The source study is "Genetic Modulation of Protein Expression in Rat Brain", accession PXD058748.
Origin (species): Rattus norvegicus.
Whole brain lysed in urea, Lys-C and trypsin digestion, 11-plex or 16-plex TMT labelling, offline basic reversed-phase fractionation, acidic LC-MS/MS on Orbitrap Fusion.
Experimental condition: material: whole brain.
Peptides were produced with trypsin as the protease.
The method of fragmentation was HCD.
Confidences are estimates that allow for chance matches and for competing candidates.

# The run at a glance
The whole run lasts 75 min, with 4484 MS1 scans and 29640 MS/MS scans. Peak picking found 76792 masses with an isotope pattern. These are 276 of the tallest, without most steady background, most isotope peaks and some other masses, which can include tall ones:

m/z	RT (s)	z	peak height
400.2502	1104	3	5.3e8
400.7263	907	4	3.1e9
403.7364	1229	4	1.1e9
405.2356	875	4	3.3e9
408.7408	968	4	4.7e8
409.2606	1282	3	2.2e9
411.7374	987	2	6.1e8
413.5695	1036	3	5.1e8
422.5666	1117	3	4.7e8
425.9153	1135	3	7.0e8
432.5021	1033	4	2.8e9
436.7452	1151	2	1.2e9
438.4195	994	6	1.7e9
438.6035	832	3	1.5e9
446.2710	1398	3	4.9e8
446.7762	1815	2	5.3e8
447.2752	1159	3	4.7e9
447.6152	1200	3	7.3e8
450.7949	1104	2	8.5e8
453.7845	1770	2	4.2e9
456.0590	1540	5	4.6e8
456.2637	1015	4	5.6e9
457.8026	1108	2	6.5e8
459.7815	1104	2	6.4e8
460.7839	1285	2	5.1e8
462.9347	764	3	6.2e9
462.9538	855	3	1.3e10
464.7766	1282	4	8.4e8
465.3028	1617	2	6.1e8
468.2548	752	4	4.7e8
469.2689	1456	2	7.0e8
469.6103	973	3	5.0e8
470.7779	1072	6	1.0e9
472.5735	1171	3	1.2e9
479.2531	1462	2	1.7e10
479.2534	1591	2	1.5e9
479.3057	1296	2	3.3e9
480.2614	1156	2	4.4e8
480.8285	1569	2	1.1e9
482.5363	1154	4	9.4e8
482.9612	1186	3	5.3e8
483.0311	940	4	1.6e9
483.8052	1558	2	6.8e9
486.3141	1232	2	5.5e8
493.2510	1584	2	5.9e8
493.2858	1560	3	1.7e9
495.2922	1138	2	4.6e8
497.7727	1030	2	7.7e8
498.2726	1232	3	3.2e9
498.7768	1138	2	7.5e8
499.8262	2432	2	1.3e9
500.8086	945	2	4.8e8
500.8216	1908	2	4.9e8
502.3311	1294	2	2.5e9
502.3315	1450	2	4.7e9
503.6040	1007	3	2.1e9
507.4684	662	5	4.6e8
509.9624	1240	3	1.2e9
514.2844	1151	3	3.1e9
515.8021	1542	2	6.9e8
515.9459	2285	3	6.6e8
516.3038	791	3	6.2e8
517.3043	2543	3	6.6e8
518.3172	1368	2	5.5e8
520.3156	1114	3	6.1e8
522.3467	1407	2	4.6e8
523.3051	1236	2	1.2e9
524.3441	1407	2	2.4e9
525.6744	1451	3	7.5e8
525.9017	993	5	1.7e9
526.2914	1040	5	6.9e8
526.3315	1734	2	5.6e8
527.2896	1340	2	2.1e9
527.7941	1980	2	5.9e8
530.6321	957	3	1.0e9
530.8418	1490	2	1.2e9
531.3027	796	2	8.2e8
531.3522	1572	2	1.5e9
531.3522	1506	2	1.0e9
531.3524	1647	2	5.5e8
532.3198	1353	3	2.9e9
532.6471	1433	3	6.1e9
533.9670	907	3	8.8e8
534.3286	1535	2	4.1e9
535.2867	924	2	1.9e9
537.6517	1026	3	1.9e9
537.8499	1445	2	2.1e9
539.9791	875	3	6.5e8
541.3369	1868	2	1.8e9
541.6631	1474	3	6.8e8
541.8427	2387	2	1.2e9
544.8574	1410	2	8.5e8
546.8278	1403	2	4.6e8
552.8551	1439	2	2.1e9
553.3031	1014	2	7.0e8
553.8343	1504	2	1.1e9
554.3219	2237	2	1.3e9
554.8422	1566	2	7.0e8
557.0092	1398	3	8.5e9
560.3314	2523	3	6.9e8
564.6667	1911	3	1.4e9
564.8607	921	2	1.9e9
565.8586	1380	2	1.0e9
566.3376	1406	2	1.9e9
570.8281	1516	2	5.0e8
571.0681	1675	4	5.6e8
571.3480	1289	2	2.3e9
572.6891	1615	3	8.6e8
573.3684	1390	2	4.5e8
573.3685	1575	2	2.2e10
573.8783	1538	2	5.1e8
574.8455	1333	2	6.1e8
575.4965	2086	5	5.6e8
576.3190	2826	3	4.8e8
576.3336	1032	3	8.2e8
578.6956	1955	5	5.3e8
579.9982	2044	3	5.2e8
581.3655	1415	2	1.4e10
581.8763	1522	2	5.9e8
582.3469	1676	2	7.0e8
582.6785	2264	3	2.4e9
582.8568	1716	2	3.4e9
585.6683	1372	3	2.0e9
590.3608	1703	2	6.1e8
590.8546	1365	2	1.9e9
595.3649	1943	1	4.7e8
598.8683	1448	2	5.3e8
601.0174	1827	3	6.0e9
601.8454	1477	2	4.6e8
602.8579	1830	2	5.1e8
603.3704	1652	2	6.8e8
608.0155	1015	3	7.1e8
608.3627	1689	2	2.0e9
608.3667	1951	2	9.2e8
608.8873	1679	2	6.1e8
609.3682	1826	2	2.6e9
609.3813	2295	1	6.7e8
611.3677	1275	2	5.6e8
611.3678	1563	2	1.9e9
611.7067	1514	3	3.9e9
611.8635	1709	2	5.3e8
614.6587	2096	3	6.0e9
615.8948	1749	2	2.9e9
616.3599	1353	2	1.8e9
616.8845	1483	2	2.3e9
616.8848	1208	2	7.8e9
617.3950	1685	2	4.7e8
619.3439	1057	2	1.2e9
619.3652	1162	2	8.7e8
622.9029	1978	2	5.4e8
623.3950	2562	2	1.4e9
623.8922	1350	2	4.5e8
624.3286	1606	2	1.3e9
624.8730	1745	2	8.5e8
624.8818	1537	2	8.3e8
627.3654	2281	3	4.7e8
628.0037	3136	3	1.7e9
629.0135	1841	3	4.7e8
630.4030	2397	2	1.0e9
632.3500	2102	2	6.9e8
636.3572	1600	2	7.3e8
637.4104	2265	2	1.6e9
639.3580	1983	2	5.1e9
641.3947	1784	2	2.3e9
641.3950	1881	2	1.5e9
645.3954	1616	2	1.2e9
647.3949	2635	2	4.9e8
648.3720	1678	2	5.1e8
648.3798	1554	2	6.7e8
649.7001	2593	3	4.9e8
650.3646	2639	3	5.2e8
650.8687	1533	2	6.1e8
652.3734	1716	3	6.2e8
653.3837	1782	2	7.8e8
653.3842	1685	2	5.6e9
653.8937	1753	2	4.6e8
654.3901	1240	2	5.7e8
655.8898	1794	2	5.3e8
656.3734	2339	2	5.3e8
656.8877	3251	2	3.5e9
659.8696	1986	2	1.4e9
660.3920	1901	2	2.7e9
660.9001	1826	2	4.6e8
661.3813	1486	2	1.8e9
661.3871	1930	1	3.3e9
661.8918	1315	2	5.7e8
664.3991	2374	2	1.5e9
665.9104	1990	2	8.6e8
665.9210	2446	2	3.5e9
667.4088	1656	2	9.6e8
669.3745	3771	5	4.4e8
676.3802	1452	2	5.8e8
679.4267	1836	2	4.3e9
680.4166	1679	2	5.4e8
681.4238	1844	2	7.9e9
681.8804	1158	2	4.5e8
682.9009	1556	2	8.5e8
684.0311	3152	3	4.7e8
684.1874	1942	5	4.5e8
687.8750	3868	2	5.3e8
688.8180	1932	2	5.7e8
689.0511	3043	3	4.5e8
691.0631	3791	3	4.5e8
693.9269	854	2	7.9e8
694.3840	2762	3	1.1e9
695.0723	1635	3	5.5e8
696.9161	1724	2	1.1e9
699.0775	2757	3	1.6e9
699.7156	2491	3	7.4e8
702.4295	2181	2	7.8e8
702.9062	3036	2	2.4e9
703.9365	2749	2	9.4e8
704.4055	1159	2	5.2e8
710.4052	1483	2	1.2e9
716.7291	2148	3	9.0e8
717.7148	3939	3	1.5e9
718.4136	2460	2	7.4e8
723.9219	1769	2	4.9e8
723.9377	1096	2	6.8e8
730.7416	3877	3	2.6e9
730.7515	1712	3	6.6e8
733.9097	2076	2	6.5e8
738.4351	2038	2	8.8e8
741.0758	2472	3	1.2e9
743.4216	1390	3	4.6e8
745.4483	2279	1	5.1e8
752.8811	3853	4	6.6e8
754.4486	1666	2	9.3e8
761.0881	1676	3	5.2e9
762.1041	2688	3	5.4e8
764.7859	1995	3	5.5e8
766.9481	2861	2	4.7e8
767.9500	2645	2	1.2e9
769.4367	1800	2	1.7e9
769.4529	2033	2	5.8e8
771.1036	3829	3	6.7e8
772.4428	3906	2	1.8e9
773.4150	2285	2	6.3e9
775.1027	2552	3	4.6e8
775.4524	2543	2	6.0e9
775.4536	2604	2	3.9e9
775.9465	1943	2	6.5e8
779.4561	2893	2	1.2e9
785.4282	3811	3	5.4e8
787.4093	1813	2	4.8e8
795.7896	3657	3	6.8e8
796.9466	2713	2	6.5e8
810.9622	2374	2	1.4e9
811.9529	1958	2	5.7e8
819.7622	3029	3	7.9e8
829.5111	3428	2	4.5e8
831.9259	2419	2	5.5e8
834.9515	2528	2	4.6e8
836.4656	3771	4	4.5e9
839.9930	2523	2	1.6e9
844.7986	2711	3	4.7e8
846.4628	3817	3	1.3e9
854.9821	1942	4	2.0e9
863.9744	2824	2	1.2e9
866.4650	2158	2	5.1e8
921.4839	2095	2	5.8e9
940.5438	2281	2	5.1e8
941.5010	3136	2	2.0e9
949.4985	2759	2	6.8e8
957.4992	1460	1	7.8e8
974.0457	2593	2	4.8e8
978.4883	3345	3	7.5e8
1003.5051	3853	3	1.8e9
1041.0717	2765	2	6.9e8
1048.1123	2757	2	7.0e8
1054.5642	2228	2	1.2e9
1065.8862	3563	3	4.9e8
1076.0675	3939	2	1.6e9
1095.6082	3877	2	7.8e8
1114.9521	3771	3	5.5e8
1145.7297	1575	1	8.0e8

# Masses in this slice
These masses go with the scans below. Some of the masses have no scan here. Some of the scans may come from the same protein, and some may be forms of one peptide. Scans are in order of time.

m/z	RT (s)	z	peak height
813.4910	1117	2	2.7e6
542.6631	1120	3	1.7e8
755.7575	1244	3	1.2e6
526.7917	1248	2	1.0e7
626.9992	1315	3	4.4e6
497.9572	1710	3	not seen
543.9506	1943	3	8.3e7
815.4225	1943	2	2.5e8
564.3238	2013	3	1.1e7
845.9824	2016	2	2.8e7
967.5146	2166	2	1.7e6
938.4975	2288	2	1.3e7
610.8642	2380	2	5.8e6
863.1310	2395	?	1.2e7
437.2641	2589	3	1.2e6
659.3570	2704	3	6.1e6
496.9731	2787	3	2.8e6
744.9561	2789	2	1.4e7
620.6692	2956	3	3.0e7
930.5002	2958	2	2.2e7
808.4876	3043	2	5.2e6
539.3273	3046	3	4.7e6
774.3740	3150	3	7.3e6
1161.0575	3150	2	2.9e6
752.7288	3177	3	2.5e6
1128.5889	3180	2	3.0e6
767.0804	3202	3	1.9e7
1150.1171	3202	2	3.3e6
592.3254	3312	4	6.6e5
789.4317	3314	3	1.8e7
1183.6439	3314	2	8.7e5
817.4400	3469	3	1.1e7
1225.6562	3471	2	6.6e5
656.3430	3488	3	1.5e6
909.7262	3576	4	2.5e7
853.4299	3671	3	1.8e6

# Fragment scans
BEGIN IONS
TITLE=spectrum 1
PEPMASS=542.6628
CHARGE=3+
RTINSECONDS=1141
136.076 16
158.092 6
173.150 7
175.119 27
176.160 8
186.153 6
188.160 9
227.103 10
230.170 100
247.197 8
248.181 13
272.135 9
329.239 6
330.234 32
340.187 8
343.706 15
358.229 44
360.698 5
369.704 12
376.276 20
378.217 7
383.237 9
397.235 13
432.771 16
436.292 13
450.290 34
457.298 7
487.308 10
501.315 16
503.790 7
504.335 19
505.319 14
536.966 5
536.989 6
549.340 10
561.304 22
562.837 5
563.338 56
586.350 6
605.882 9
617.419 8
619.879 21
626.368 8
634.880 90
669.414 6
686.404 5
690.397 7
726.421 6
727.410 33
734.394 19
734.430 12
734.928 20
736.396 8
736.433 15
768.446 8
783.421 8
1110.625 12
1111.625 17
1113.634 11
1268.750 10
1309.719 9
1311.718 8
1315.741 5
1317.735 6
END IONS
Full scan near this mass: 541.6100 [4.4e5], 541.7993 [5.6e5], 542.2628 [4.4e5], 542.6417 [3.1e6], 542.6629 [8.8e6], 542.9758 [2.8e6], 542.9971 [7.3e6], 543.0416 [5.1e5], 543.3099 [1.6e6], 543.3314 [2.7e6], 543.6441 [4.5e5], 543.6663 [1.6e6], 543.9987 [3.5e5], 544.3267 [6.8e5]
Annotation: y1 175.119; y4 501.315; y6 727.410; y8++ 586.350; y9 1268.750; y9++ 634.880; b1 358.229; b4++ 450.290; b6++ 563.338; b7++ 619.879; b8++ 669.414; y1-NH3 158.092; y2-NH3 272.135; y9-NH3++ 626.368; a1 330.234; prec-NH3+++ 536.989; internal PE 227.103; internal PEI 340.187; internal PSK(+229.16)PE 768.446; whole tag 230.170
Likeliest peptide: (+229.16)-QPSK(+229.16)PEIVNR 99%

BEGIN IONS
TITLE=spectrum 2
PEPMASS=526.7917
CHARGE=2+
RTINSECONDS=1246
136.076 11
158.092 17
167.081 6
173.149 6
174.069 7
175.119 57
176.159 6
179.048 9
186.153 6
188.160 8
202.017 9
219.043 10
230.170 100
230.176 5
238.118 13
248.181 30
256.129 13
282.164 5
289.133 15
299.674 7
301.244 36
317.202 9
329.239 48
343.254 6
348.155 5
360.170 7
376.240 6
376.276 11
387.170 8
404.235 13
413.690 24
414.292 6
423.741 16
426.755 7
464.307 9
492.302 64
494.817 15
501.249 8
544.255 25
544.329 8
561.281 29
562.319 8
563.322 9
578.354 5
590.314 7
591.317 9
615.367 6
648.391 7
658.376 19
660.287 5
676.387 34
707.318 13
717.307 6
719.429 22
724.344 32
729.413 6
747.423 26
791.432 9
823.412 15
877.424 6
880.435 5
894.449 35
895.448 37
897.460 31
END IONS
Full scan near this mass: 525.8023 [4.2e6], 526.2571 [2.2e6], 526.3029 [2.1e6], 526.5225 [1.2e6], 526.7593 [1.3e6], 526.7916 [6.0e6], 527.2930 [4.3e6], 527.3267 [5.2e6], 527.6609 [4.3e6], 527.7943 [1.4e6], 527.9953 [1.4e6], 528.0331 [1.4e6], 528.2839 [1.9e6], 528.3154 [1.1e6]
Annotation: y1 175.119; y5 561.281; y6 724.344; b1 329.239; b2 492.302; b4 676.387; b5 747.423; y1-NH3 158.092; y2-NH3 289.133; y3-NH3 360.170; y5-NH3 544.255; y6-NH3 707.318; b4-H2O 658.376; b5-H2O 729.413; a1 301.244; a2 464.307; a4 648.391; a5 719.429; internal PSA-H2O 238.118; internal PSA 256.129; internal YPS 348.155; internal PSAM 387.170; immonium Y 136.076; whole tag 230.170
Likeliest peptide: (+229.16)-VYPSAMR 99%

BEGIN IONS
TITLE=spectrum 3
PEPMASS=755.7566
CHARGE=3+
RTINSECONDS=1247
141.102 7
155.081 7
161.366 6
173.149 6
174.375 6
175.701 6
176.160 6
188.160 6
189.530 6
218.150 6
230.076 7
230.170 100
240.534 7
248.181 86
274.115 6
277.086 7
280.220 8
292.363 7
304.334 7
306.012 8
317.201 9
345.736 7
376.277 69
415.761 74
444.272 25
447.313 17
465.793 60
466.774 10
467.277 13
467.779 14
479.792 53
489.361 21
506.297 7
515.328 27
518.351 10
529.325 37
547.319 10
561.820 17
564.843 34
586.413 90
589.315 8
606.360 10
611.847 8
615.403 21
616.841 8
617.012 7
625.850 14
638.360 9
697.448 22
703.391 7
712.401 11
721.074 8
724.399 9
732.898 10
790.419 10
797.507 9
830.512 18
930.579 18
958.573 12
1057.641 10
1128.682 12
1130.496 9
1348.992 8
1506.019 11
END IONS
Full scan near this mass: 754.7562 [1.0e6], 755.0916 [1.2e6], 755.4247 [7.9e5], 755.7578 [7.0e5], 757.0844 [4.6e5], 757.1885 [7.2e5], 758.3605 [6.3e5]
Annotation: y1 376.277; y2 489.361; y3 586.413; b3 830.512; b3++ 415.761; b4++ 444.272; b5 958.573; b5++ 479.792; b6 1057.641; b6++ 529.325; b7 1128.682; b7++ 564.843; b8++ 638.360; y4-NH3 697.448; y5-CH4SO 797.507; a5 930.579; internal M(+15.99)E 277.086; whole tag 230.170
Likeliest peptide: (+229.16)-K(+229.16)QDGAVAM(+15.99)EM(+15.99)QPLK(+229.16) 99%

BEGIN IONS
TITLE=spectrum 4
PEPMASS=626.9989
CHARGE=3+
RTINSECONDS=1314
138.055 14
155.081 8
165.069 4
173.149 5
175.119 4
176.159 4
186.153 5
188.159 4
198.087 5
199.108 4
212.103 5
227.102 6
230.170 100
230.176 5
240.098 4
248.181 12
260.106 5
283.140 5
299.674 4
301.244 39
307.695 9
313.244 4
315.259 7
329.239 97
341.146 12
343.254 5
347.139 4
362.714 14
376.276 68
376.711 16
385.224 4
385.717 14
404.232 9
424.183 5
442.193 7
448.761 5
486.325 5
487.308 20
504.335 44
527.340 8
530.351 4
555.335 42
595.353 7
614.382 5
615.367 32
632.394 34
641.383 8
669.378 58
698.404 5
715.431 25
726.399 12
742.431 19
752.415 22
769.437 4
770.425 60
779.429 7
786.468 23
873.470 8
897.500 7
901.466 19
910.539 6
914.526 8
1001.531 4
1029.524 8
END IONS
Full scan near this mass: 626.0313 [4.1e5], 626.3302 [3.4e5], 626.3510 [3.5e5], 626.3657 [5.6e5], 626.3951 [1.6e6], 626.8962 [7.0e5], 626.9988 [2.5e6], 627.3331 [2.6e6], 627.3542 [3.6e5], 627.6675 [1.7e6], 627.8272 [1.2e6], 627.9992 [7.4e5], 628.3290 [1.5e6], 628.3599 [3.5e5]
Annotation: y1 376.276; y2 504.335; y3 632.394; y4 779.429; b1 329.239; b3 555.335; b4 669.378; b5 770.425; b6 901.466; b7 1029.524; y2-H2O 486.325; y2-NH3 487.308; y3-H2O 614.382; y3-NH3 615.367; y4-CH4SO 715.431; y5-CH4SO 786.468; y6-CH4SO 914.526; b5-H2O 752.415; a1 301.244; a3 527.340; a4 641.383; a5 742.431; a6 873.470; a7 1001.531; internal PE-CO 199.108; internal PE 227.102; internal MQ 260.106; internal PEN 341.146; internal NTM 347.139; internal PENT 442.193; whole tag 230.170
Likeliest peptide: (+229.16)-VPENTMQAM(+15.99)QQK(+229.16) 99%

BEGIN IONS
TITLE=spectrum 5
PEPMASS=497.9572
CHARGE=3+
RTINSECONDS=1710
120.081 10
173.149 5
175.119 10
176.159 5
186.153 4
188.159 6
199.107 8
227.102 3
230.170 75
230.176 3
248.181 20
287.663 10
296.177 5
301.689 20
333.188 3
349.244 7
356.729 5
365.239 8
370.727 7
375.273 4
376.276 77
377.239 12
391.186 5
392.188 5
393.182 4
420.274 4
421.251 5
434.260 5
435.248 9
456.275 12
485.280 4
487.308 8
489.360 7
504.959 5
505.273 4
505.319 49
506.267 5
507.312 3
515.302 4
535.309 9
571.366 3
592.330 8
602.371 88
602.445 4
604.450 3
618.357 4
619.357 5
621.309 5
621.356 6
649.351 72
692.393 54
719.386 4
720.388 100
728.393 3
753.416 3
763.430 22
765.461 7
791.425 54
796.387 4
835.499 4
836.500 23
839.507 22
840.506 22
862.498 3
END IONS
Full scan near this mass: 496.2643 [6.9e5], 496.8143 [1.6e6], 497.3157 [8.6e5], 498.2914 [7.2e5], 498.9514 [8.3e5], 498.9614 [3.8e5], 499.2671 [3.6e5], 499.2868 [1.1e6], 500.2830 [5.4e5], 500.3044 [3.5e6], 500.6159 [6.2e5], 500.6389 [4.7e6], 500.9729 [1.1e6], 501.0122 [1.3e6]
Annotation: y1 376.276; y2 505.319; y3 602.371; y3++ 301.689; b1 377.239; b2 434.260; b3 535.309; b4 592.330; b5 649.351; b6 720.388; b7 791.425; y2-H2O 487.308; a1 349.244; a3 507.312; a5 621.356; a6 692.393; a7 763.430; internal PE-CO 199.107; internal PE 227.102; immonium F 120.081; whole tag 230.170
Likeliest peptide: (+229.16)-FGTGGAAVPEK(+229.16) 99%

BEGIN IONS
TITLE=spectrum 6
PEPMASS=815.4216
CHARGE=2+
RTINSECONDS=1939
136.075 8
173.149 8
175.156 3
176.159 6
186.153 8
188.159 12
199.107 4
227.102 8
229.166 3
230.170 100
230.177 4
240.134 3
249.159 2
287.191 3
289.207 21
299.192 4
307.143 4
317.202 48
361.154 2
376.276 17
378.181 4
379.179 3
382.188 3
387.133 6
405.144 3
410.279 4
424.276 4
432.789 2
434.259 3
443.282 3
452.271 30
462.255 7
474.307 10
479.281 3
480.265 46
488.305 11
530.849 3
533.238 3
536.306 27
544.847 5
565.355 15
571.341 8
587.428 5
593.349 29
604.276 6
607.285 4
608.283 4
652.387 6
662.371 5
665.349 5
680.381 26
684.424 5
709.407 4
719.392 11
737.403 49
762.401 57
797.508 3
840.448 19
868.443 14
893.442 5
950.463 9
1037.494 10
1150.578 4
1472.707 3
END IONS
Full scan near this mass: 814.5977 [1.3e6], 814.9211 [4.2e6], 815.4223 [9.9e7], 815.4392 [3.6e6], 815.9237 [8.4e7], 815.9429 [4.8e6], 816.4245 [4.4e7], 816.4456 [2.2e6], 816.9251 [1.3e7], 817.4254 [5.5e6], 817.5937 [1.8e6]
Annotation: y1 376.276; y2 536.306; y3 665.349; y4 762.401; y5 893.442; y6 950.463; y7 1037.494; y8 1150.578; b1 317.202; b2 480.265; b3 593.349; b4 680.381; b5 737.403; b6 868.443; b2-H2O 462.255; b4-H2O 662.371; b5-H2O 719.392; a1 289.207; a2 452.271; a3 565.355; a4 652.387; a5 709.407; a6 840.448; internal PE-CO 199.107; internal PE 227.102; internal PEC(+57.02) 387.133; immonium Y 136.075; whole tag 230.170
Likeliest peptide: (+229.16)-SYLSGMPEC(+57.02)K(+229.16) 99%

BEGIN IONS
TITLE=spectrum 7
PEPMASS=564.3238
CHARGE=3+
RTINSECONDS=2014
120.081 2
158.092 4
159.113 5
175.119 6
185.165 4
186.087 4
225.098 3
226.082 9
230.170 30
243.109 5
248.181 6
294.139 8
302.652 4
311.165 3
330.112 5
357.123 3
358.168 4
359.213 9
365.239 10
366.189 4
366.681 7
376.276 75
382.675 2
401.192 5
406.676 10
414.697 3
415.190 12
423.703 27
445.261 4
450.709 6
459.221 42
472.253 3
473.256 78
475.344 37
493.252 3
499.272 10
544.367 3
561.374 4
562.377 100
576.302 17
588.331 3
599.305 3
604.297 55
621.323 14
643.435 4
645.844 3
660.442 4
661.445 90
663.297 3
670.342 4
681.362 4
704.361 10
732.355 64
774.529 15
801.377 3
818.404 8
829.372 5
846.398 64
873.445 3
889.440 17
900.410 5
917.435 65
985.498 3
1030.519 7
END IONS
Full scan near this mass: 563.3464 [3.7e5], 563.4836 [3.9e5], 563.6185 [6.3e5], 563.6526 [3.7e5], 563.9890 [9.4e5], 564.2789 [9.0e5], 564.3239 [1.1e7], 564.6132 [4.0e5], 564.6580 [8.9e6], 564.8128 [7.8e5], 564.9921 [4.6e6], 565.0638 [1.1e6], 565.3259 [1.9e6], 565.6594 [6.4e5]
Annotation: y1 376.276; y2 475.344; y3 562.377; y4 661.445; y5 774.529; b1 359.213; b2 473.256; b3 604.297; b4 732.355; b5 846.398; b6 917.435; b7 1030.519; y3-H2O 544.367; y4-H2O 643.435; b5-NH3 829.372; b6-NH3 900.410; a2 445.261; a3 576.302; a4 704.361; a5 818.404; a6 889.440; internal NA-CO 158.092; internal NA 186.087; internal QN 243.109; whole tag 230.170
Likeliest peptide: (+229.16)-ENMQNAIVSVK(+229.16) 99%

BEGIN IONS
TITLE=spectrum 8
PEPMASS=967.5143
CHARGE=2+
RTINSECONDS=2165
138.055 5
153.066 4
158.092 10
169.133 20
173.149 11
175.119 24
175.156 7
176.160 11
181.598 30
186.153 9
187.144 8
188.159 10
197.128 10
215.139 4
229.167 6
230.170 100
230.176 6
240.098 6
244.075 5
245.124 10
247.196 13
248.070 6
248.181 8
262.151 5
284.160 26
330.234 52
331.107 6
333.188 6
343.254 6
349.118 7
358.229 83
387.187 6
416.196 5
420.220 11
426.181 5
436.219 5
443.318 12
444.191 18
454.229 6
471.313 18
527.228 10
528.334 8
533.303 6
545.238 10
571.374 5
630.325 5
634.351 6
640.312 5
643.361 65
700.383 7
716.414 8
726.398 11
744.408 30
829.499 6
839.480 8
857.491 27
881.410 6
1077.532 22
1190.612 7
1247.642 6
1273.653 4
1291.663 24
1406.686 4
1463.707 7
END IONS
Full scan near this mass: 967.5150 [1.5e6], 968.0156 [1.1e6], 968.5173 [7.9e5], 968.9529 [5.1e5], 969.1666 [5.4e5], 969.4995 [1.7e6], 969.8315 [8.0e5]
Annotation: y1 175.119; y2 262.151; y3 333.188; y4 420.220; y5 533.303; y6 634.351; y8 881.410; y10 1077.532; y11 1190.612; y12 1291.663; y13 1406.686; y14 1463.707; b1 358.229; b2 471.313; b3 528.334; b4 643.361; b5 744.408; b6 857.491; y1-NH3 158.092; y2-NH3 245.124; y12-H2O 1273.653; b5-H2O 726.398; b6-H2O 839.480; a1 330.234; a2 443.318; a5 716.414; a6 829.499; internal PV-CO 169.133; internal TL-CO 187.144; internal PV 197.128; internal TL 215.139; internal SC(+57.02) 248.070; internal PVS 284.160; internal SC(+57.02)T-H2O 331.107; internal SC(+57.02)T 349.118; internal IGDT 387.187; internal PVSC(+57.02) 444.191; internal PVSC(+57.02)T 545.238; whole tag 230.170
Likeliest peptide: (+229.16)-QIGDTLPVSC(+57.02)TISASR 99%

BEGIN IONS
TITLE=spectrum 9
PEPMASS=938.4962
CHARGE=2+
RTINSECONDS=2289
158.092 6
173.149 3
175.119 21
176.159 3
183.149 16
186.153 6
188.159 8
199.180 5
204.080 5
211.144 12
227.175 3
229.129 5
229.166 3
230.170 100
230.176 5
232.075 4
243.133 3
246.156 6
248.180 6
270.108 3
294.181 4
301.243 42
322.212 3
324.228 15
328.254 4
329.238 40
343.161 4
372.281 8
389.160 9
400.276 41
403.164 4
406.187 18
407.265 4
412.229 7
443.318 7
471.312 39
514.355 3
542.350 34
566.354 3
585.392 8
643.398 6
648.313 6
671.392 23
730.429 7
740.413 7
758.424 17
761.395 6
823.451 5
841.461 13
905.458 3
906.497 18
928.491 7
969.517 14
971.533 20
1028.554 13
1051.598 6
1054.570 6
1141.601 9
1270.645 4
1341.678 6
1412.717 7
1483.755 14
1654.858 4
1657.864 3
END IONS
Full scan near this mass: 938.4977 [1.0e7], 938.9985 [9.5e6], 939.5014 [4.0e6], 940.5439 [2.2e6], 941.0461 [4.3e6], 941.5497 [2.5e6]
Annotation: y1 175.119; y2 246.156; y3 406.187; y5 648.313; y6 761.395; y8 971.533; b1 329.238; b2 400.276; b3 471.312; b4 542.350; b5 671.392; b6 758.424; b7 905.458; y1-NH3 158.092; y2-NH3 229.129; y3-NH3 389.160; y9-CH4SO 1054.570; y10-CH4SO 1141.601; y11-CH4SO 1270.645; y12-CH4SO 1341.678; y13-CH4SO 1412.717; y14-CH4SO 1483.755; b6-H2O 740.413; b7-CH4SO 841.461; b9-CH4SO 1051.598; a1 301.243; a2 372.281; a3 443.318; a4 514.355; a5 643.398; a6 730.429; prec-CH4SO++ 906.497; internal PL-CO 183.149; internal LL-CO 199.180; internal C(+57.02)A-CO 204.080; internal PL 211.144; internal LL 227.175; internal C(+57.02)A 232.075; internal LE 243.133; internal PLL 324.228; internal AAAE 343.161; internal LEC(+57.02) 403.164; internal PLLLE 566.354; whole tag 230.170
Likeliest peptide: (+229.16)-VAAAESM(+15.99)PLLLEC(+57.02)AR 99%

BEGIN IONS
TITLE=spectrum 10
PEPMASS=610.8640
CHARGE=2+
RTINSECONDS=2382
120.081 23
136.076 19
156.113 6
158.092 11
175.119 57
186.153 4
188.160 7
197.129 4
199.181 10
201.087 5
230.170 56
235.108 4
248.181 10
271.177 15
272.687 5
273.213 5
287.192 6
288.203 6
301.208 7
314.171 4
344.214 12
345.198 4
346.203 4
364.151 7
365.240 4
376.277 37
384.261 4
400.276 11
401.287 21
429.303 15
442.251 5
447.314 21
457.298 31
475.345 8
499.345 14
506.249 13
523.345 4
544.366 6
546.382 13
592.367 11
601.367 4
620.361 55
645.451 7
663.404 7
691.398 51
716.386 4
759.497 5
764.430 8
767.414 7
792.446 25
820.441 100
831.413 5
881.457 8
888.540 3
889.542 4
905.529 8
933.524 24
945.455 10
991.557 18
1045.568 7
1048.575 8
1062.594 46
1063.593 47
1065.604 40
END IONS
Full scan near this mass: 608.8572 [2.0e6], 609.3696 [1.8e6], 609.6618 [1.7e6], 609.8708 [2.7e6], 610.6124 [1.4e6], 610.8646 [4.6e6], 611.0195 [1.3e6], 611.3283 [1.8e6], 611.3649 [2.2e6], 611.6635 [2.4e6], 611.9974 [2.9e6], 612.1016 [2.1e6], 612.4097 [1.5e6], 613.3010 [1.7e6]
Annotation: y1 175.119; y2 288.203; y3 401.287; y5 601.367; y6 764.430; b1 287.192; b2 344.214; b3 457.298; b4 620.361; b5 691.398; b6 820.441; b7 933.524; y1-NH3 158.092; y2-NH3 271.177; y3-NH3 384.261; a3 429.303; a4 592.367; a5 663.404; a6 792.446; a7 905.529; internal AE 201.087; internal YA 235.108; internal AEL 314.171; internal YAE 364.151; immonium Y 136.076; whole tag 230.170
Likeliest peptide: (+229.16)-GGLYAELIR 99%

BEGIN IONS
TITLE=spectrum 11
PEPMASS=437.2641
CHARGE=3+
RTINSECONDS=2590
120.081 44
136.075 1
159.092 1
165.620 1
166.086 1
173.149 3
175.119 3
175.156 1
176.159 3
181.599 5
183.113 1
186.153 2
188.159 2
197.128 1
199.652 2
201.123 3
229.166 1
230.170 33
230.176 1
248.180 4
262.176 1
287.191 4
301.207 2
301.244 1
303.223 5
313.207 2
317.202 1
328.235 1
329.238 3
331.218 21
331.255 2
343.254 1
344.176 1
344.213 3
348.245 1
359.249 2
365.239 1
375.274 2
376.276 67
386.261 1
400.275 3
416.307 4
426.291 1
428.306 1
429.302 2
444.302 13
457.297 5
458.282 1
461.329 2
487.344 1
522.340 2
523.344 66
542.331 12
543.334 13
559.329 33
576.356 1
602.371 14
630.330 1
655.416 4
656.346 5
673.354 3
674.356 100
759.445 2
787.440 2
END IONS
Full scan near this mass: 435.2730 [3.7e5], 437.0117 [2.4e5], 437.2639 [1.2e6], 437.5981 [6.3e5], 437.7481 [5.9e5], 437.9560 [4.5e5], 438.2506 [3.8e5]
Annotation: y1 376.276; y2 523.344; y2++ 262.176; b1 331.218; b2 444.302; b3 559.329; b4 674.356; b5 787.440; y1-NH3 359.249; b2-H2O 426.291; b4-H2O 656.346; a1 303.223; a2 416.307; a5 759.445; immonium F 120.081; whole tag 230.170
Likeliest peptide: (+229.16)-TIDDIFK(+229.16) 95%

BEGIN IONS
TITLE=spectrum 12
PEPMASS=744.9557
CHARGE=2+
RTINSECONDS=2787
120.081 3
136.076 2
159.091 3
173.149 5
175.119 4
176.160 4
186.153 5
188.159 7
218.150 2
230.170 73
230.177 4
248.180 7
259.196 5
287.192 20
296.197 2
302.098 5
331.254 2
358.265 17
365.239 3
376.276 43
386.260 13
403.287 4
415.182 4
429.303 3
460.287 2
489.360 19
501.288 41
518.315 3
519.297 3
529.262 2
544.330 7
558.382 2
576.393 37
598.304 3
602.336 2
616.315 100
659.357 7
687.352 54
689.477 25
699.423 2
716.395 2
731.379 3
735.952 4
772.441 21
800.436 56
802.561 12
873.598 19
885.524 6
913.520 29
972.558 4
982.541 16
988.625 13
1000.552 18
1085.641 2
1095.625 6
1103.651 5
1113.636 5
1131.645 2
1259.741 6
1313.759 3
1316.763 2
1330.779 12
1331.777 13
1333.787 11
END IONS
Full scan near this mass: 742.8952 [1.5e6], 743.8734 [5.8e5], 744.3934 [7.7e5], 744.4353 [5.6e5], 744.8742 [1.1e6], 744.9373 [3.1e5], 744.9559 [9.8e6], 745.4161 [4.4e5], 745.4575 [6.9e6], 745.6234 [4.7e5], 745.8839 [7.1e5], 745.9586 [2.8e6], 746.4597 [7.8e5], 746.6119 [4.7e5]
Annotation: y1 376.276; y2 489.360; y3 576.393; y4 689.477; y5 802.561; y6 873.598; y7 988.625; y8 1103.651; b1 287.192; b2 386.260; b3 501.288; b4 616.315; b5 687.352; b6 800.436; b7 913.520; b8 1000.552; b9 1113.636; y3-H2O 558.382; y8-H2O 1085.641; b4-H2O 598.304; b8-H2O 982.541; b9-H2O 1095.625; a1 259.196; a2 358.265; a5 659.357; a6 772.441; a7 885.524; a8 972.558; prec-H2O++ 735.952; internal DDA 302.098; internal DDAL 415.182; whole tag 230.170
Likeliest peptide: (+229.16)-GVDDALLSLK(+229.16) 99%

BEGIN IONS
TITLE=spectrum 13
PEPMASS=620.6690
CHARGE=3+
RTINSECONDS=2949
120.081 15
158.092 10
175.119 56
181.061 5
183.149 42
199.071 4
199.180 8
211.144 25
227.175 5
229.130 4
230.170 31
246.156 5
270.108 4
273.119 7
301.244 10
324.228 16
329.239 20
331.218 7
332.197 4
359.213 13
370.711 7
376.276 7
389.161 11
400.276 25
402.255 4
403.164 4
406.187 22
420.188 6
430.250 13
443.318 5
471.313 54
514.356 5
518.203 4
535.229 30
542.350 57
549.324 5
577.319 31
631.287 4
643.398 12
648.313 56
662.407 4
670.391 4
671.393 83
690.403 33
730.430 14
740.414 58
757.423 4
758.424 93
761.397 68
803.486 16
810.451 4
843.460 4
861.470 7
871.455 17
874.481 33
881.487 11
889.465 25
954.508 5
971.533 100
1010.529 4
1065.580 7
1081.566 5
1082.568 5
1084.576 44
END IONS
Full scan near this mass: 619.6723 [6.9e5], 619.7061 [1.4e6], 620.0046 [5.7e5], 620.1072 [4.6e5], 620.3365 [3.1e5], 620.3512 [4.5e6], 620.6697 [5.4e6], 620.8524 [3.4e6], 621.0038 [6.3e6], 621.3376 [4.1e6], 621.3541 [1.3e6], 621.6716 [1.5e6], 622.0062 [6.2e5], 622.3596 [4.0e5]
Against scan 9, this peptide measures about 15.99 Da lighter. The peaks in common include that scan's b5, b6, y1, y2, y3, y5, y6 and y8. Moved by the same mass: that scan's b7 to 889.465.
Annotation: y1 175.119; y2 246.156; y3 406.187; y4 535.229; y5 648.313; y6 761.397; y7 874.481; y8 971.533; b1 329.239; b2 400.276; b3 471.313; b4 542.350; b5 671.393; b6 758.424; b7 889.465; y1-NH3 158.092; y2-NH3 229.130; y3-NH3 389.161; y4-NH3 518.203; y5-NH3 631.287; y8-NH3 954.508; b6-H2O 740.414; b7-H2O 871.455; a1 301.244; a3 443.318; a4 514.356; a5 643.398; a6 730.430; a7 861.470; internal PL-CO 183.149; internal LL-CO 199.180; internal PL 211.144; internal LL 227.175; internal PLL 324.228; internal LEC(+57.02) 403.164; whole tag 230.170
Likeliest peptide: (+229.16)-VAAAESMPLLLEC(+57.02)AR 99%

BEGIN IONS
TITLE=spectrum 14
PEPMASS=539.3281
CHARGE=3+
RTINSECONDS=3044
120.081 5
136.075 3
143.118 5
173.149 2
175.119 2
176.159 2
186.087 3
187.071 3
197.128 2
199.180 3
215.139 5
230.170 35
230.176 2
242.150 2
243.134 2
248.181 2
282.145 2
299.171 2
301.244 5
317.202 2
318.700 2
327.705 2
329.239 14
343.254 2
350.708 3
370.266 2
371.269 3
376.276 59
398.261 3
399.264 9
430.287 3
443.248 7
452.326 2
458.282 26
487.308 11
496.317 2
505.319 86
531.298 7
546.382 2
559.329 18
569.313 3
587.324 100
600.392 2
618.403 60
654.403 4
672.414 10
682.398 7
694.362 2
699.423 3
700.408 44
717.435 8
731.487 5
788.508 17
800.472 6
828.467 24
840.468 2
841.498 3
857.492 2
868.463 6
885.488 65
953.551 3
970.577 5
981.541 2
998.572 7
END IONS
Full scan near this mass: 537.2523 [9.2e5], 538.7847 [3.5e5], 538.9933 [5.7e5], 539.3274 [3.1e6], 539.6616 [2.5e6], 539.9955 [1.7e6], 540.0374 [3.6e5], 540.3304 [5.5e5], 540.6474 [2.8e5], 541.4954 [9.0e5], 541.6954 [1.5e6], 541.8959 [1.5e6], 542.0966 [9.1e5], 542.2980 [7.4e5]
Annotation: y1 376.276; y2 505.319; y3 618.403; y4 731.487; y5 788.508; b1 329.239; b2 458.282; b3 587.324; b4 700.408; b5 828.467; b6 885.488; b7 998.572; y2-H2O 487.308; y3-H2O 600.392; b3-H2O 569.313; b4-H2O 682.398; b6-NH3 868.463; b7-NH3 981.541; a1 301.244; a2 430.287; a3 559.329; a4 672.414; a5 800.472; a6 857.492; a7 970.577; internal QG 186.087; internal EL-CO 215.139; internal LQ 242.150; internal EL 243.134; internal LQG 299.171; whole tag 230.170
Likeliest peptide: (+229.16)-VEELQGLLEK(+229.16) 99%

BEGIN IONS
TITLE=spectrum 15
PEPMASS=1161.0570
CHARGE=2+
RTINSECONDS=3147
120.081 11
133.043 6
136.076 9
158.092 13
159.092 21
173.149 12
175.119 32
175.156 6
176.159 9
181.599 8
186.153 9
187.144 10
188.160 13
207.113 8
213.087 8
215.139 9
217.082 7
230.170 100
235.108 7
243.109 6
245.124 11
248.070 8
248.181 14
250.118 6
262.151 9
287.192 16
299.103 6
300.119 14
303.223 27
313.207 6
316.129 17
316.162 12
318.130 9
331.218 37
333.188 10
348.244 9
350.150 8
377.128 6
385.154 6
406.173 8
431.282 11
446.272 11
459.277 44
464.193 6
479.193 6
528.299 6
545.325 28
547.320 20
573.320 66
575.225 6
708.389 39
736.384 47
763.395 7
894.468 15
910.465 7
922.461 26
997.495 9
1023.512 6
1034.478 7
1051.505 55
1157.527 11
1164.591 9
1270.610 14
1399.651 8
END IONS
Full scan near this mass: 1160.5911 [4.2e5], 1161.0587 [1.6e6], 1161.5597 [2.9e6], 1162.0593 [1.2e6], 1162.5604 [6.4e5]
Annotation: y1 175.119; y2 262.151; y3 333.188; y4 446.272; y5 547.320; y7 763.395; y8 910.465; y9 997.495; y10 1157.527; y11 1270.610; y12 1399.651; b1 331.218; b2 459.277; b3 573.320; b4 736.384; b5 922.461; b6 1051.505; b7 1164.591; y1-NH3 158.092; y2-NH3 245.124; y3-NH3 316.162; b6-NH3 1034.478; a1 303.223; a2 431.282; a3 545.325; a4 708.389; a5 894.468; a6 1023.512; internal TL-CO 187.144; internal SF-CO 207.113; internal TL 215.139; internal SE 217.082; internal SF 235.108; internal QN 243.109; internal C(+57.02)S 248.070; internal SET-H2O 300.119; internal WE 316.129; internal SET 318.130; internal YW 350.150; internal QNY 406.173; internal NYW 464.193; internal YWE 479.193; immonium F 120.081; immonium C(cam) 133.043; immonium Y 136.076; immonium W 159.092; whole tag 230.170
Likeliest peptide: (+229.16)-TQNYWEIC(+57.02)SFSETLASR 99%

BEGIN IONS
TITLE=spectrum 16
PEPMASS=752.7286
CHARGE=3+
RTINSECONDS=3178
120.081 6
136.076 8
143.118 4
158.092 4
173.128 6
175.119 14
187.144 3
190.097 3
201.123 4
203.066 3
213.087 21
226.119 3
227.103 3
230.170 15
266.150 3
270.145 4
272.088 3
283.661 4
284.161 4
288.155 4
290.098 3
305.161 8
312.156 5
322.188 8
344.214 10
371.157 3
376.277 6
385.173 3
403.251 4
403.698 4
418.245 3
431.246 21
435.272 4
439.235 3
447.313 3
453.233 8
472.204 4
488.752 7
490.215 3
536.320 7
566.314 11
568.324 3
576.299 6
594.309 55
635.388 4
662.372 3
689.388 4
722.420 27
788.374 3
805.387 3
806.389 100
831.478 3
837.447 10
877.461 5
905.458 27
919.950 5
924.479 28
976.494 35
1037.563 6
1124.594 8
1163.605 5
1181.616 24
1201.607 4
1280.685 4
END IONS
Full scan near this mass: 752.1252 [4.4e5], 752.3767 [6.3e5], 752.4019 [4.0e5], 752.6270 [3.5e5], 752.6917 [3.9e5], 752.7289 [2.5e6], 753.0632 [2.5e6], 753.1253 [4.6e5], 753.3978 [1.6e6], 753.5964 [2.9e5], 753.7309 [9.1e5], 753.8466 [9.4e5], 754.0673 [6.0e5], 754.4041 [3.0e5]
Annotation: y1 175.119; y2 322.188; y3 435.272; y4 536.320; y5 635.388; y6 722.420; y7 837.447; y8 924.479; y9 1037.563; y10 1124.594; y11 1181.616; y12 1280.685; b1 344.214; b2 431.246; b3 594.309; b5 806.389; b6 905.458; b7 976.494; y1-NH3 158.092; y2-NH3 305.161; y3-NH3 418.245; y11-H2O 1163.605; b3-H2O 576.299; b5-H2O 788.374; b10-H2O 1201.607; a2 403.251; a3 566.314; a6 877.461; internal SL-CO 173.128; internal SL 201.123; internal SD 203.066; internal PD 213.087; internal SLS-H2O 270.145; internal SDS-H2O 272.088; internal SLS 288.155; internal SDS 290.098; internal PDV 312.156; immonium F 120.081; immonium Y 136.076; whole tag 230.170
Likeliest peptide: (+229.16)-NSYPDVAVGSLSDSVTIFR 99%

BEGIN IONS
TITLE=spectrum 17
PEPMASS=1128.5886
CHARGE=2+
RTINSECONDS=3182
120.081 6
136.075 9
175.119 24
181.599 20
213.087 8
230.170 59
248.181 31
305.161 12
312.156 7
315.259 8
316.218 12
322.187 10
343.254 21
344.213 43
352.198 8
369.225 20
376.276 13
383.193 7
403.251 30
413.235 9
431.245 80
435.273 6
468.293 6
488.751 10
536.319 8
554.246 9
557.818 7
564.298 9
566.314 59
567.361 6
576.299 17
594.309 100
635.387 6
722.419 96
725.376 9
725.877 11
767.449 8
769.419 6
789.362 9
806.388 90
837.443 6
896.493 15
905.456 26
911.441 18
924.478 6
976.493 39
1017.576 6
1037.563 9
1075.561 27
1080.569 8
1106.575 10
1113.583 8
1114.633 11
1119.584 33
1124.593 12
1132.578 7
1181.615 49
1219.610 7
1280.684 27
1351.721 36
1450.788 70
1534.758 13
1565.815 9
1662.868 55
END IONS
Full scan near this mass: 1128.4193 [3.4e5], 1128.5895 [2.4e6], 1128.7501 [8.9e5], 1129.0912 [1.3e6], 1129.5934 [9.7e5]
Same neutral mass as scan 16, in a different charge state and at about the same time. Shared peaks include scan 16's y5, y6, y7, y8, y9, y10, y11 and y12.
Annotation: y1 175.119; y2 322.187; y3 435.273; y4 536.319; y5 635.387; y6 722.419; y7 837.443; y8 924.478; y9 1037.563; y10 1124.593; y11 1181.615; y12 1280.684; y13 1351.721; y14 1450.788; y15 1565.815; y16 1662.868; b1 344.213; b2 431.245; b3 594.309; b5 806.388; b6 905.456; b7 976.493; b8 1075.561; b9 1132.578; b10 1219.610; b13 1534.758; y2-NH3 305.161; y10-H2O 1106.575; b2-H2O 413.235; b3-H2O 576.299; b5-NH3 789.362; a1 316.218; a2 403.251; a3 566.314; prec-H2O++ 1119.584; internal PD 213.087; internal PDV 312.156; internal PDVA 383.193; immonium F 120.081; immonium Y 136.075; whole tag 230.170
Likeliest peptide: (+229.16)-NSYPDVAVGSLSDSVTIFR 99%

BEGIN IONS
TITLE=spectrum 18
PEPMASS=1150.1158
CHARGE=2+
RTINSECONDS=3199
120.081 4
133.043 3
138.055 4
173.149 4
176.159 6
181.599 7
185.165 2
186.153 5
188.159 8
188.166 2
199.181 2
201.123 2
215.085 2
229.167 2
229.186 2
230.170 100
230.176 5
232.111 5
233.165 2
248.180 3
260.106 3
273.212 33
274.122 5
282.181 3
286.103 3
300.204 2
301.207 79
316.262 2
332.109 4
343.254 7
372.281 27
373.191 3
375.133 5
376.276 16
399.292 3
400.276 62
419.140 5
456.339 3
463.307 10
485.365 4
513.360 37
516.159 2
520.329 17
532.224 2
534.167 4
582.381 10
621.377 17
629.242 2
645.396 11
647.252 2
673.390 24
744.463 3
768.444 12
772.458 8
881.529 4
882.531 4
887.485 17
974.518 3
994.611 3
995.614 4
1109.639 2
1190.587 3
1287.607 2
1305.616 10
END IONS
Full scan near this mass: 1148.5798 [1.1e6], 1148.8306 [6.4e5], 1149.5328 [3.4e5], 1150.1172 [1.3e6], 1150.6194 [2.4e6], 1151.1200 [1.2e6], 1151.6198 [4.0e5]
Annotation: y1 376.276; y2 463.307; y3 520.329; y4 621.377; y5 768.444; y6 881.529; y7 994.611; y8 1109.639; b1 301.207; b2 400.276; b3 513.360; b4 673.390; b5 772.458; b6 887.485; b7 974.518; b9 1190.587; b10 1305.616; b10-H2O 1287.607; a1 273.212; a2 372.281; a3 485.365; a4 645.396; a5 744.463; internal C(+57.02)V-CO 232.111; internal C(+57.02)V 260.106; internal LC(+57.02) 274.122; internal TDD 332.109; internal VLC(+57.02) 373.191; internal C(+57.02)VD 375.133; internal DSTD 419.140; immonium F 120.081; immonium C(cam) 133.043; whole tag 230.170; y6 13C 882.531; y7 13C 995.614
Likeliest peptide: (+229.16)-AVLC(+57.02)VDSTDDLLFTGSK(+229.16) 99%

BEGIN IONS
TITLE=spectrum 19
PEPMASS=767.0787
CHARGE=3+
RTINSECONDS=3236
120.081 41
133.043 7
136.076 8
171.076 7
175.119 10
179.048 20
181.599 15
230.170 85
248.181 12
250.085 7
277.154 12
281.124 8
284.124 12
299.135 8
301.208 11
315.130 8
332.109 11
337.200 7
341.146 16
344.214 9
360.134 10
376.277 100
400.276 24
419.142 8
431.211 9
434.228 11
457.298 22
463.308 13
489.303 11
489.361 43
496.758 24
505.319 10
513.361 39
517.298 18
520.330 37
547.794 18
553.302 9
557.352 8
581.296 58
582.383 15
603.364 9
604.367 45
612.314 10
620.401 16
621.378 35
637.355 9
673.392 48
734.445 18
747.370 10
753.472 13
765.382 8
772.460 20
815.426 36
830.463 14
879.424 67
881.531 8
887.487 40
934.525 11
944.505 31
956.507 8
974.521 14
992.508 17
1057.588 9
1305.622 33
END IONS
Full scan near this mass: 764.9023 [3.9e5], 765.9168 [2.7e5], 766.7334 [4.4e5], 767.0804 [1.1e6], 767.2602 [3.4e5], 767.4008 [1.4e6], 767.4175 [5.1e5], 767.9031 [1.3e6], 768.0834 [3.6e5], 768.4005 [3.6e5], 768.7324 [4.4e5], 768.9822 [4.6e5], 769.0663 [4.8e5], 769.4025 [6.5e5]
The same neutral mass as scan 18, in a different charge state. Shared peaks include scan 18's b6, b7, b10, y1, y2, y3, y4 and y6.
Annotation: y1 376.277; y2 463.308; y3 520.330; y4 621.378; y6 881.531; b1 301.208; b2 400.276; b3 513.361; b4 673.392; b5 772.460; b6 887.487; b7 974.521; b10 1305.622; y4-H2O 603.364; b7-H2O 956.507; internal TDD 332.109; internal DSTD 419.142; immonium F 120.081; immonium C(cam) 133.043; whole tag 230.170
Likeliest peptide: (+229.16)-AVLC(+57.02)VDSTDDLLFTGSK(+229.16) 99%
Looks chimeric with: (+229.16)-M(+15.99)GFPSNIVDSAAENMIK(+229.16), charge 3, m/z 766.73; its peaks: b2 434.228; y2 489.361; b3 581.296; y3 620.401; y4 734.445; b5 765.382; b6 879.424; y6 934.525; b7 992.508

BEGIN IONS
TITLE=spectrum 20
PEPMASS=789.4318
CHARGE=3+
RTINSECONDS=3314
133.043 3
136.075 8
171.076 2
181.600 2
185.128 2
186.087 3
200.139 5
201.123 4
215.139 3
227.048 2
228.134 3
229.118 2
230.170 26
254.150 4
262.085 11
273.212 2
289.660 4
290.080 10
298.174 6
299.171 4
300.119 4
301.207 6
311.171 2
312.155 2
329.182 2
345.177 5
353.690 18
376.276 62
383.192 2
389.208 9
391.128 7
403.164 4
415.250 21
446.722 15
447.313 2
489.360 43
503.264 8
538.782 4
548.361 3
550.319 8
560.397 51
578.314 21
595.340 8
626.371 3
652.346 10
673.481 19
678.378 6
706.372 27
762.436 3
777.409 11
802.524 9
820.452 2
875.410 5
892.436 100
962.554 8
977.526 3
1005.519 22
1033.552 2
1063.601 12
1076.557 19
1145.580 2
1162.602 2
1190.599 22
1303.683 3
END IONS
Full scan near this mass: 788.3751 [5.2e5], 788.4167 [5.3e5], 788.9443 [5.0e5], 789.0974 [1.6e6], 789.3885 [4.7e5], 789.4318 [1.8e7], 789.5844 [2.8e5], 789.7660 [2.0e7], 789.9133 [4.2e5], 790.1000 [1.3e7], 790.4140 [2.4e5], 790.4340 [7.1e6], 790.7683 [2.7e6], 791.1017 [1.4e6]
Annotation: y1 376.276; y2 489.360; y3 560.397; y4 673.481; y5 802.524; y6 962.554; y7 1063.601; y16++ 1033.552; b1 301.207; b2 415.250; b3 578.314; b4 706.372; b5 777.409; b6 892.436; b7 1005.519; b8 1076.557; b9 1190.599; b10 1303.683; b6-NH3 875.410; a1 273.212; a3 550.319; a4 678.378; a7 977.526; a9 1162.602; internal LA 185.128; internal AN 186.087; internal NI-CO 200.139; internal DL-CO 201.123; internal IT 215.139; internal NI 228.134; internal DL 229.118; internal TC(+57.02) 262.085; internal C(+57.02)E 290.080; internal LAN 299.171; internal NIT-H2O 311.171; internal NIT 329.182; internal TC(+57.02)E 391.128; internal C(+57.02)EI 403.164; immonium C(cam) 133.043; immonium Y 136.075; whole tag 230.170
Likeliest peptide: (+229.16)-ANYQADLANITC(+57.02)EIAIK(+229.16) 99%

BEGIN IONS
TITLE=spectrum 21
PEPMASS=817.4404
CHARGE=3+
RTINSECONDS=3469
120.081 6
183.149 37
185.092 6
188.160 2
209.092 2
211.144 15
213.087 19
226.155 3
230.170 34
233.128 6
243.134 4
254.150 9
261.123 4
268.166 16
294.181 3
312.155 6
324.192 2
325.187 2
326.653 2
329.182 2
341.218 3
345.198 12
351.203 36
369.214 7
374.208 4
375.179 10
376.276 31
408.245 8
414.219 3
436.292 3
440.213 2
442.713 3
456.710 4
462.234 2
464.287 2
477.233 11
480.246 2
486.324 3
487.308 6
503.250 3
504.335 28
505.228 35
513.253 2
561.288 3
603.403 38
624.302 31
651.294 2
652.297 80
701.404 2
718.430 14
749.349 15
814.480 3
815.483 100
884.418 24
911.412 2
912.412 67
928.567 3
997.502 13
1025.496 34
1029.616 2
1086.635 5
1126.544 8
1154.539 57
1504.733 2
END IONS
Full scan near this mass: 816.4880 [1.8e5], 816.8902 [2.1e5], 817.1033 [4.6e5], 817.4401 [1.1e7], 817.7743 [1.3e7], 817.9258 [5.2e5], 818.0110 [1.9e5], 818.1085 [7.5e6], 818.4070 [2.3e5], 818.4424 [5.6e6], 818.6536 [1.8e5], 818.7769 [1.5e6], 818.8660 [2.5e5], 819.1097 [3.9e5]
Annotation: y1 376.276; y2 504.335; y3 603.403; y4 718.430; y5 815.483; y5++ 408.245; y6 928.567; y7 1029.616; y8 1086.635; b1 345.198; b2 505.228; b3 652.297; b4 749.349; b5 912.412; b6 1025.496; b7 1154.539; y2-H2O 486.324; y2-NH3 487.308; y4-NH3 701.404; y4-NH3++ 351.203; b11-H2O 1504.733; a2 477.233; a3 624.302; a5 884.418; a6 997.502; a7 1126.544; internal PL-CO 183.149; internal PD-CO 185.092; internal PL 211.144; internal PD 213.087; internal PY-CO 233.128; internal LE 243.134; internal PY 261.123; internal PLG 268.166; internal PDV 312.155; internal PLGT 369.214; internal PYL 374.208; internal PDVQ 440.213; internal PYLE 503.250; immonium F 120.081; whole tag 230.170
Likeliest peptide: (+229.16)-DC(+57.02)FPYLEPLGTIPDVQK(+229.16) 99%

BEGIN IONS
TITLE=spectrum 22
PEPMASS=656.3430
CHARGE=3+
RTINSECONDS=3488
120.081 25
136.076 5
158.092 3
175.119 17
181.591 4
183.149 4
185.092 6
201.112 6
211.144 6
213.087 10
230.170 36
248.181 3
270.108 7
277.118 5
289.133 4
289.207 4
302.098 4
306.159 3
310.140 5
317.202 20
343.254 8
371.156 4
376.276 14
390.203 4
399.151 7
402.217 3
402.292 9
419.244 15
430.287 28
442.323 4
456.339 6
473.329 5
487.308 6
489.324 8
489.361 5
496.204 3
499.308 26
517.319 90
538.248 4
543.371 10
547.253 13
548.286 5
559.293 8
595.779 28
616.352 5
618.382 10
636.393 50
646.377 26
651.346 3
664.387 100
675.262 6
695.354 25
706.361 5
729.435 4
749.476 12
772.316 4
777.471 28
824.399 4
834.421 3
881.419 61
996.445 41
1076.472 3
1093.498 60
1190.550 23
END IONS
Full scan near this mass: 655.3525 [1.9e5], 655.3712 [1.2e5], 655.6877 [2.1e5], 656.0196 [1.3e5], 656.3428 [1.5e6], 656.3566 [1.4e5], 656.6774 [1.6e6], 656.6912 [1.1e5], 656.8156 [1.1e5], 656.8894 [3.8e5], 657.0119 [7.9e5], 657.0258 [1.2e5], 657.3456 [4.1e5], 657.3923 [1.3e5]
Annotation: y1 175.119; y2 306.159; y3 419.244; y4 548.286; y5 695.354; y6 824.399; y7 881.419; y8 996.445; y9 1093.498; y9++ 547.253; y10 1190.550; y10++ 595.779; b1 317.202; b2 430.287; b3 517.319; b4 664.387; b5 777.471; y1-NH3 158.092; y2-NH3 289.133; y3-NH3 402.217; y9-NH3 1076.472; y9-H2O++ 538.248; b3-H2O 499.308; b4-H2O 646.377; a1 289.207; a2 402.292; a3 489.324; a4 636.393; a5 749.476; internal IP-CO 183.149; internal PD-CO 185.092; internal IP 211.144; internal PD 213.087; internal PDG 270.108; internal EF 277.118; internal DGE 302.098; internal PPD 310.140; internal FEL 390.203; internal PDGE 399.151; internal PPDGE 496.204; internal PDGEFE 675.262; immonium F 120.081; whole tag 230.170
Likeliest peptide: (+229.16)-SISFIPPDGEFELMR 99%

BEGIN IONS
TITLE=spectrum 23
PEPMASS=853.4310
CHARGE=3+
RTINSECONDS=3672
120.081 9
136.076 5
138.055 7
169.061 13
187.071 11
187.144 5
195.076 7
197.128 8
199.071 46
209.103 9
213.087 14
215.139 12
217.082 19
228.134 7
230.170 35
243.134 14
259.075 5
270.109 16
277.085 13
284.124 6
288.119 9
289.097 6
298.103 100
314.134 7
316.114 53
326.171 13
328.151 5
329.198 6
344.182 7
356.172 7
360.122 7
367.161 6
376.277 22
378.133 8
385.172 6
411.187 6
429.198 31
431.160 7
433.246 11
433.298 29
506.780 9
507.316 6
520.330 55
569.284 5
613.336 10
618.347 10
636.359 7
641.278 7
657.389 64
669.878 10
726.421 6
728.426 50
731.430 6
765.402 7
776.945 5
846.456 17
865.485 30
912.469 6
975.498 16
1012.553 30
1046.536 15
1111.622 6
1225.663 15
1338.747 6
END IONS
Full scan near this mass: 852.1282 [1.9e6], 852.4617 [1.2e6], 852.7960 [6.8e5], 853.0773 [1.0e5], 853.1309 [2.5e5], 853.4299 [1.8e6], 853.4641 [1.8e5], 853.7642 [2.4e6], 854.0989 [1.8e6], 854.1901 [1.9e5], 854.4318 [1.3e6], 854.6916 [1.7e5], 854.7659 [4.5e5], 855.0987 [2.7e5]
Annotation: y1 376.277; y2 433.298; y3 520.330; y4 657.389; y4++ 329.198; y5 728.426; y6 865.485; y6++ 433.246; y7 1012.553; y7++ 506.780; y8 1111.622; y9 1225.663; y9++ 613.336; y10 1338.747; y10++ 669.878; y11++ 726.421; y12++ 776.945; b2 187.071; b3 316.114; b4 429.198; b2-H2O 169.061; b3-H2O 298.103; b4-H2O 411.187; b6-H2O 641.278; a3 288.119; internal TL-CO 187.144; internal TL-H2O 197.128; internal SE-H2O 199.071; internal HA 209.103; internal TL 215.139; internal SE 217.082; internal IN 228.134; internal EL 243.134; internal M(+15.99)E-H2O 259.075; internal M(+15.99)E 277.085; internal LET-H2O 326.171; internal LET 344.182; internal FHA 356.172; internal M(+15.99)ET-H2O 360.122; internal M(+15.99)ET 378.133; immonium F 120.081; whole tag 230.170
Likeliest peptide: (+42.01)-GSELETAM(+15.99)ETLINVFHAHSGK(+229.16) 99%

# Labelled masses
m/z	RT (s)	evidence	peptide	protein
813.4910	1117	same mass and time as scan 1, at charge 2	(+229.16)-QPSK(+229.16)PEIVNR	Alcam
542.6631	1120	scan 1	(+229.16)-QPSK(+229.16)PEIVNR	Alcam
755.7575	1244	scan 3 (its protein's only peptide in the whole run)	(+229.16)-K(+229.16)QDGAVAM(+15.99)EM(+15.99)QPLK(+229.16)	Atp2b3 (rests on one peptide)
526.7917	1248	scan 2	(+229.16)-VYPSAMR	Plcl1
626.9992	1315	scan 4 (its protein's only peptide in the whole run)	(+229.16)-VPENTMQAM(+15.99)QQK(+229.16)	Actn1 (rests on one peptide)
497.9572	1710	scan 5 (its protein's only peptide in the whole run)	(+229.16)-FGTGGAAVPEK(+229.16)	Eloa (rests on one peptide)
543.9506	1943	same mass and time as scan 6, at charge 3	(+229.16)-SYLSGMPEC(+57.02)K(+229.16)	Ap2m1
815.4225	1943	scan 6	(+229.16)-SYLSGMPEC(+57.02)K(+229.16)	Ap2m1
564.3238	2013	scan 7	(+229.16)-ENMQNAIVSVK(+229.16)	Plcl1
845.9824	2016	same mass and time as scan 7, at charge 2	(+229.16)-ENMQNAIVSVK(+229.16)	Plcl1
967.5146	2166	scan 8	(+229.16)-QIGDTLPVSC(+57.02)TISASR	Alcam
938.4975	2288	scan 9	(+229.16)-VAAAESM(+15.99)PLLLEC(+57.02)AR	Ipo5
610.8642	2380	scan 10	(+229.16)-GGLYAELIR	Abcb8
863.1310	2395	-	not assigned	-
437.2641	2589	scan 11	(+229.16)-TIDDIFK(+229.16)	Plcl1
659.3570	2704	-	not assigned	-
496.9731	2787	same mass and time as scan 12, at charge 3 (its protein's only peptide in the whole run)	(+229.16)-GVDDALLSLK(+229.16)	Grin2b (rests on one peptide)
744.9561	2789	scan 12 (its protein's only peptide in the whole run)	(+229.16)-GVDDALLSLK(+229.16)	Grin2b (rests on one peptide)
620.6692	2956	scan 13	(+229.16)-VAAAESMPLLLEC(+57.02)AR	Ipo5
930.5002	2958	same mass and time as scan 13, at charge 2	(+229.16)-VAAAESMPLLLEC(+57.02)AR	Ipo5
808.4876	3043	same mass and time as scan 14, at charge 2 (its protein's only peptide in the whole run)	(+229.16)-VEELQGLLEK(+229.16)	Ppfia4 (rests on one peptide)
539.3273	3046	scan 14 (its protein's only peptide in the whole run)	(+229.16)-VEELQGLLEK(+229.16)	Ppfia4 (rests on one peptide)
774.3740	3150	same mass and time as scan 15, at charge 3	(+229.16)-TQNYWEIC(+57.02)SFSETLASR	Plcl1
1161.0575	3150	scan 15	(+229.16)-TQNYWEIC(+57.02)SFSETLASR	Plcl1
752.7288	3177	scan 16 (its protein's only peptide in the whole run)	(+229.16)-NSYPDVAVGSLSDSVTIFR	Itga6 (rests on one peptide)
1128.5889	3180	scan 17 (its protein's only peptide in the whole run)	(+229.16)-NSYPDVAVGSLSDSVTIFR	Itga6 (rests on one peptide)
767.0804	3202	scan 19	(+229.16)-AVLC(+57.02)VDSTDDLLFTGSK(+229.16)	Kif21a
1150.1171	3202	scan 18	(+229.16)-AVLC(+57.02)VDSTDDLLFTGSK(+229.16)	Kif21a
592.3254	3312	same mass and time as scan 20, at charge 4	(+229.16)-ANYQADLANITC(+57.02)EIAIK(+229.16)	Kif21a
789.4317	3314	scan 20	(+229.16)-ANYQADLANITC(+57.02)EIAIK(+229.16)	Kif21a
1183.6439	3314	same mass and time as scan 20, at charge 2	(+229.16)-ANYQADLANITC(+57.02)EIAIK(+229.16)	Kif21a
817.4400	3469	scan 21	(+229.16)-DC(+57.02)FPYLEPLGTIPDVQK(+229.16)	Plcl1
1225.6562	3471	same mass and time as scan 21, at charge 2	(+229.16)-DC(+57.02)FPYLEPLGTIPDVQK(+229.16)	Plcl1
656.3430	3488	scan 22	(+229.16)-SISFIPPDGEFELMR	Ap2m1
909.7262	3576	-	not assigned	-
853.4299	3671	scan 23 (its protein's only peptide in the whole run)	(+42.01)-GSELETAM(+15.99)ETLINVFHAHSGK(+229.16)	S100a1 (rests on one peptide)

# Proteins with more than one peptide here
- Scans 1 and 8: 2 peptides of CD166 antigen (Alcam, O35112). These scans cover residues 133-142 and 345-360 of its 583 residues.
- Scans 2, 7, 11, 15 and 21: 5 peptides of Inactive phospholipase C-like protein 1 (Plcl1, Q62688). These scans cover residues 607-623, 643-649, 883-889, 903-913 and 950-966 of its 1096 residues.
- Scans 6 and 22: 2 peptides of AP-2 complex subunit mu (Ap2m1, P84092). These scans cover residues 204-213 and 262-276 of its 435 residues.
- Scans 18, 19 and 20: 2 peptides of Kinesin-like protein KIF21A (Kif21a, D3ZCG2). These scans cover residues 643-659 and 1347-1363 of its 1672 residues.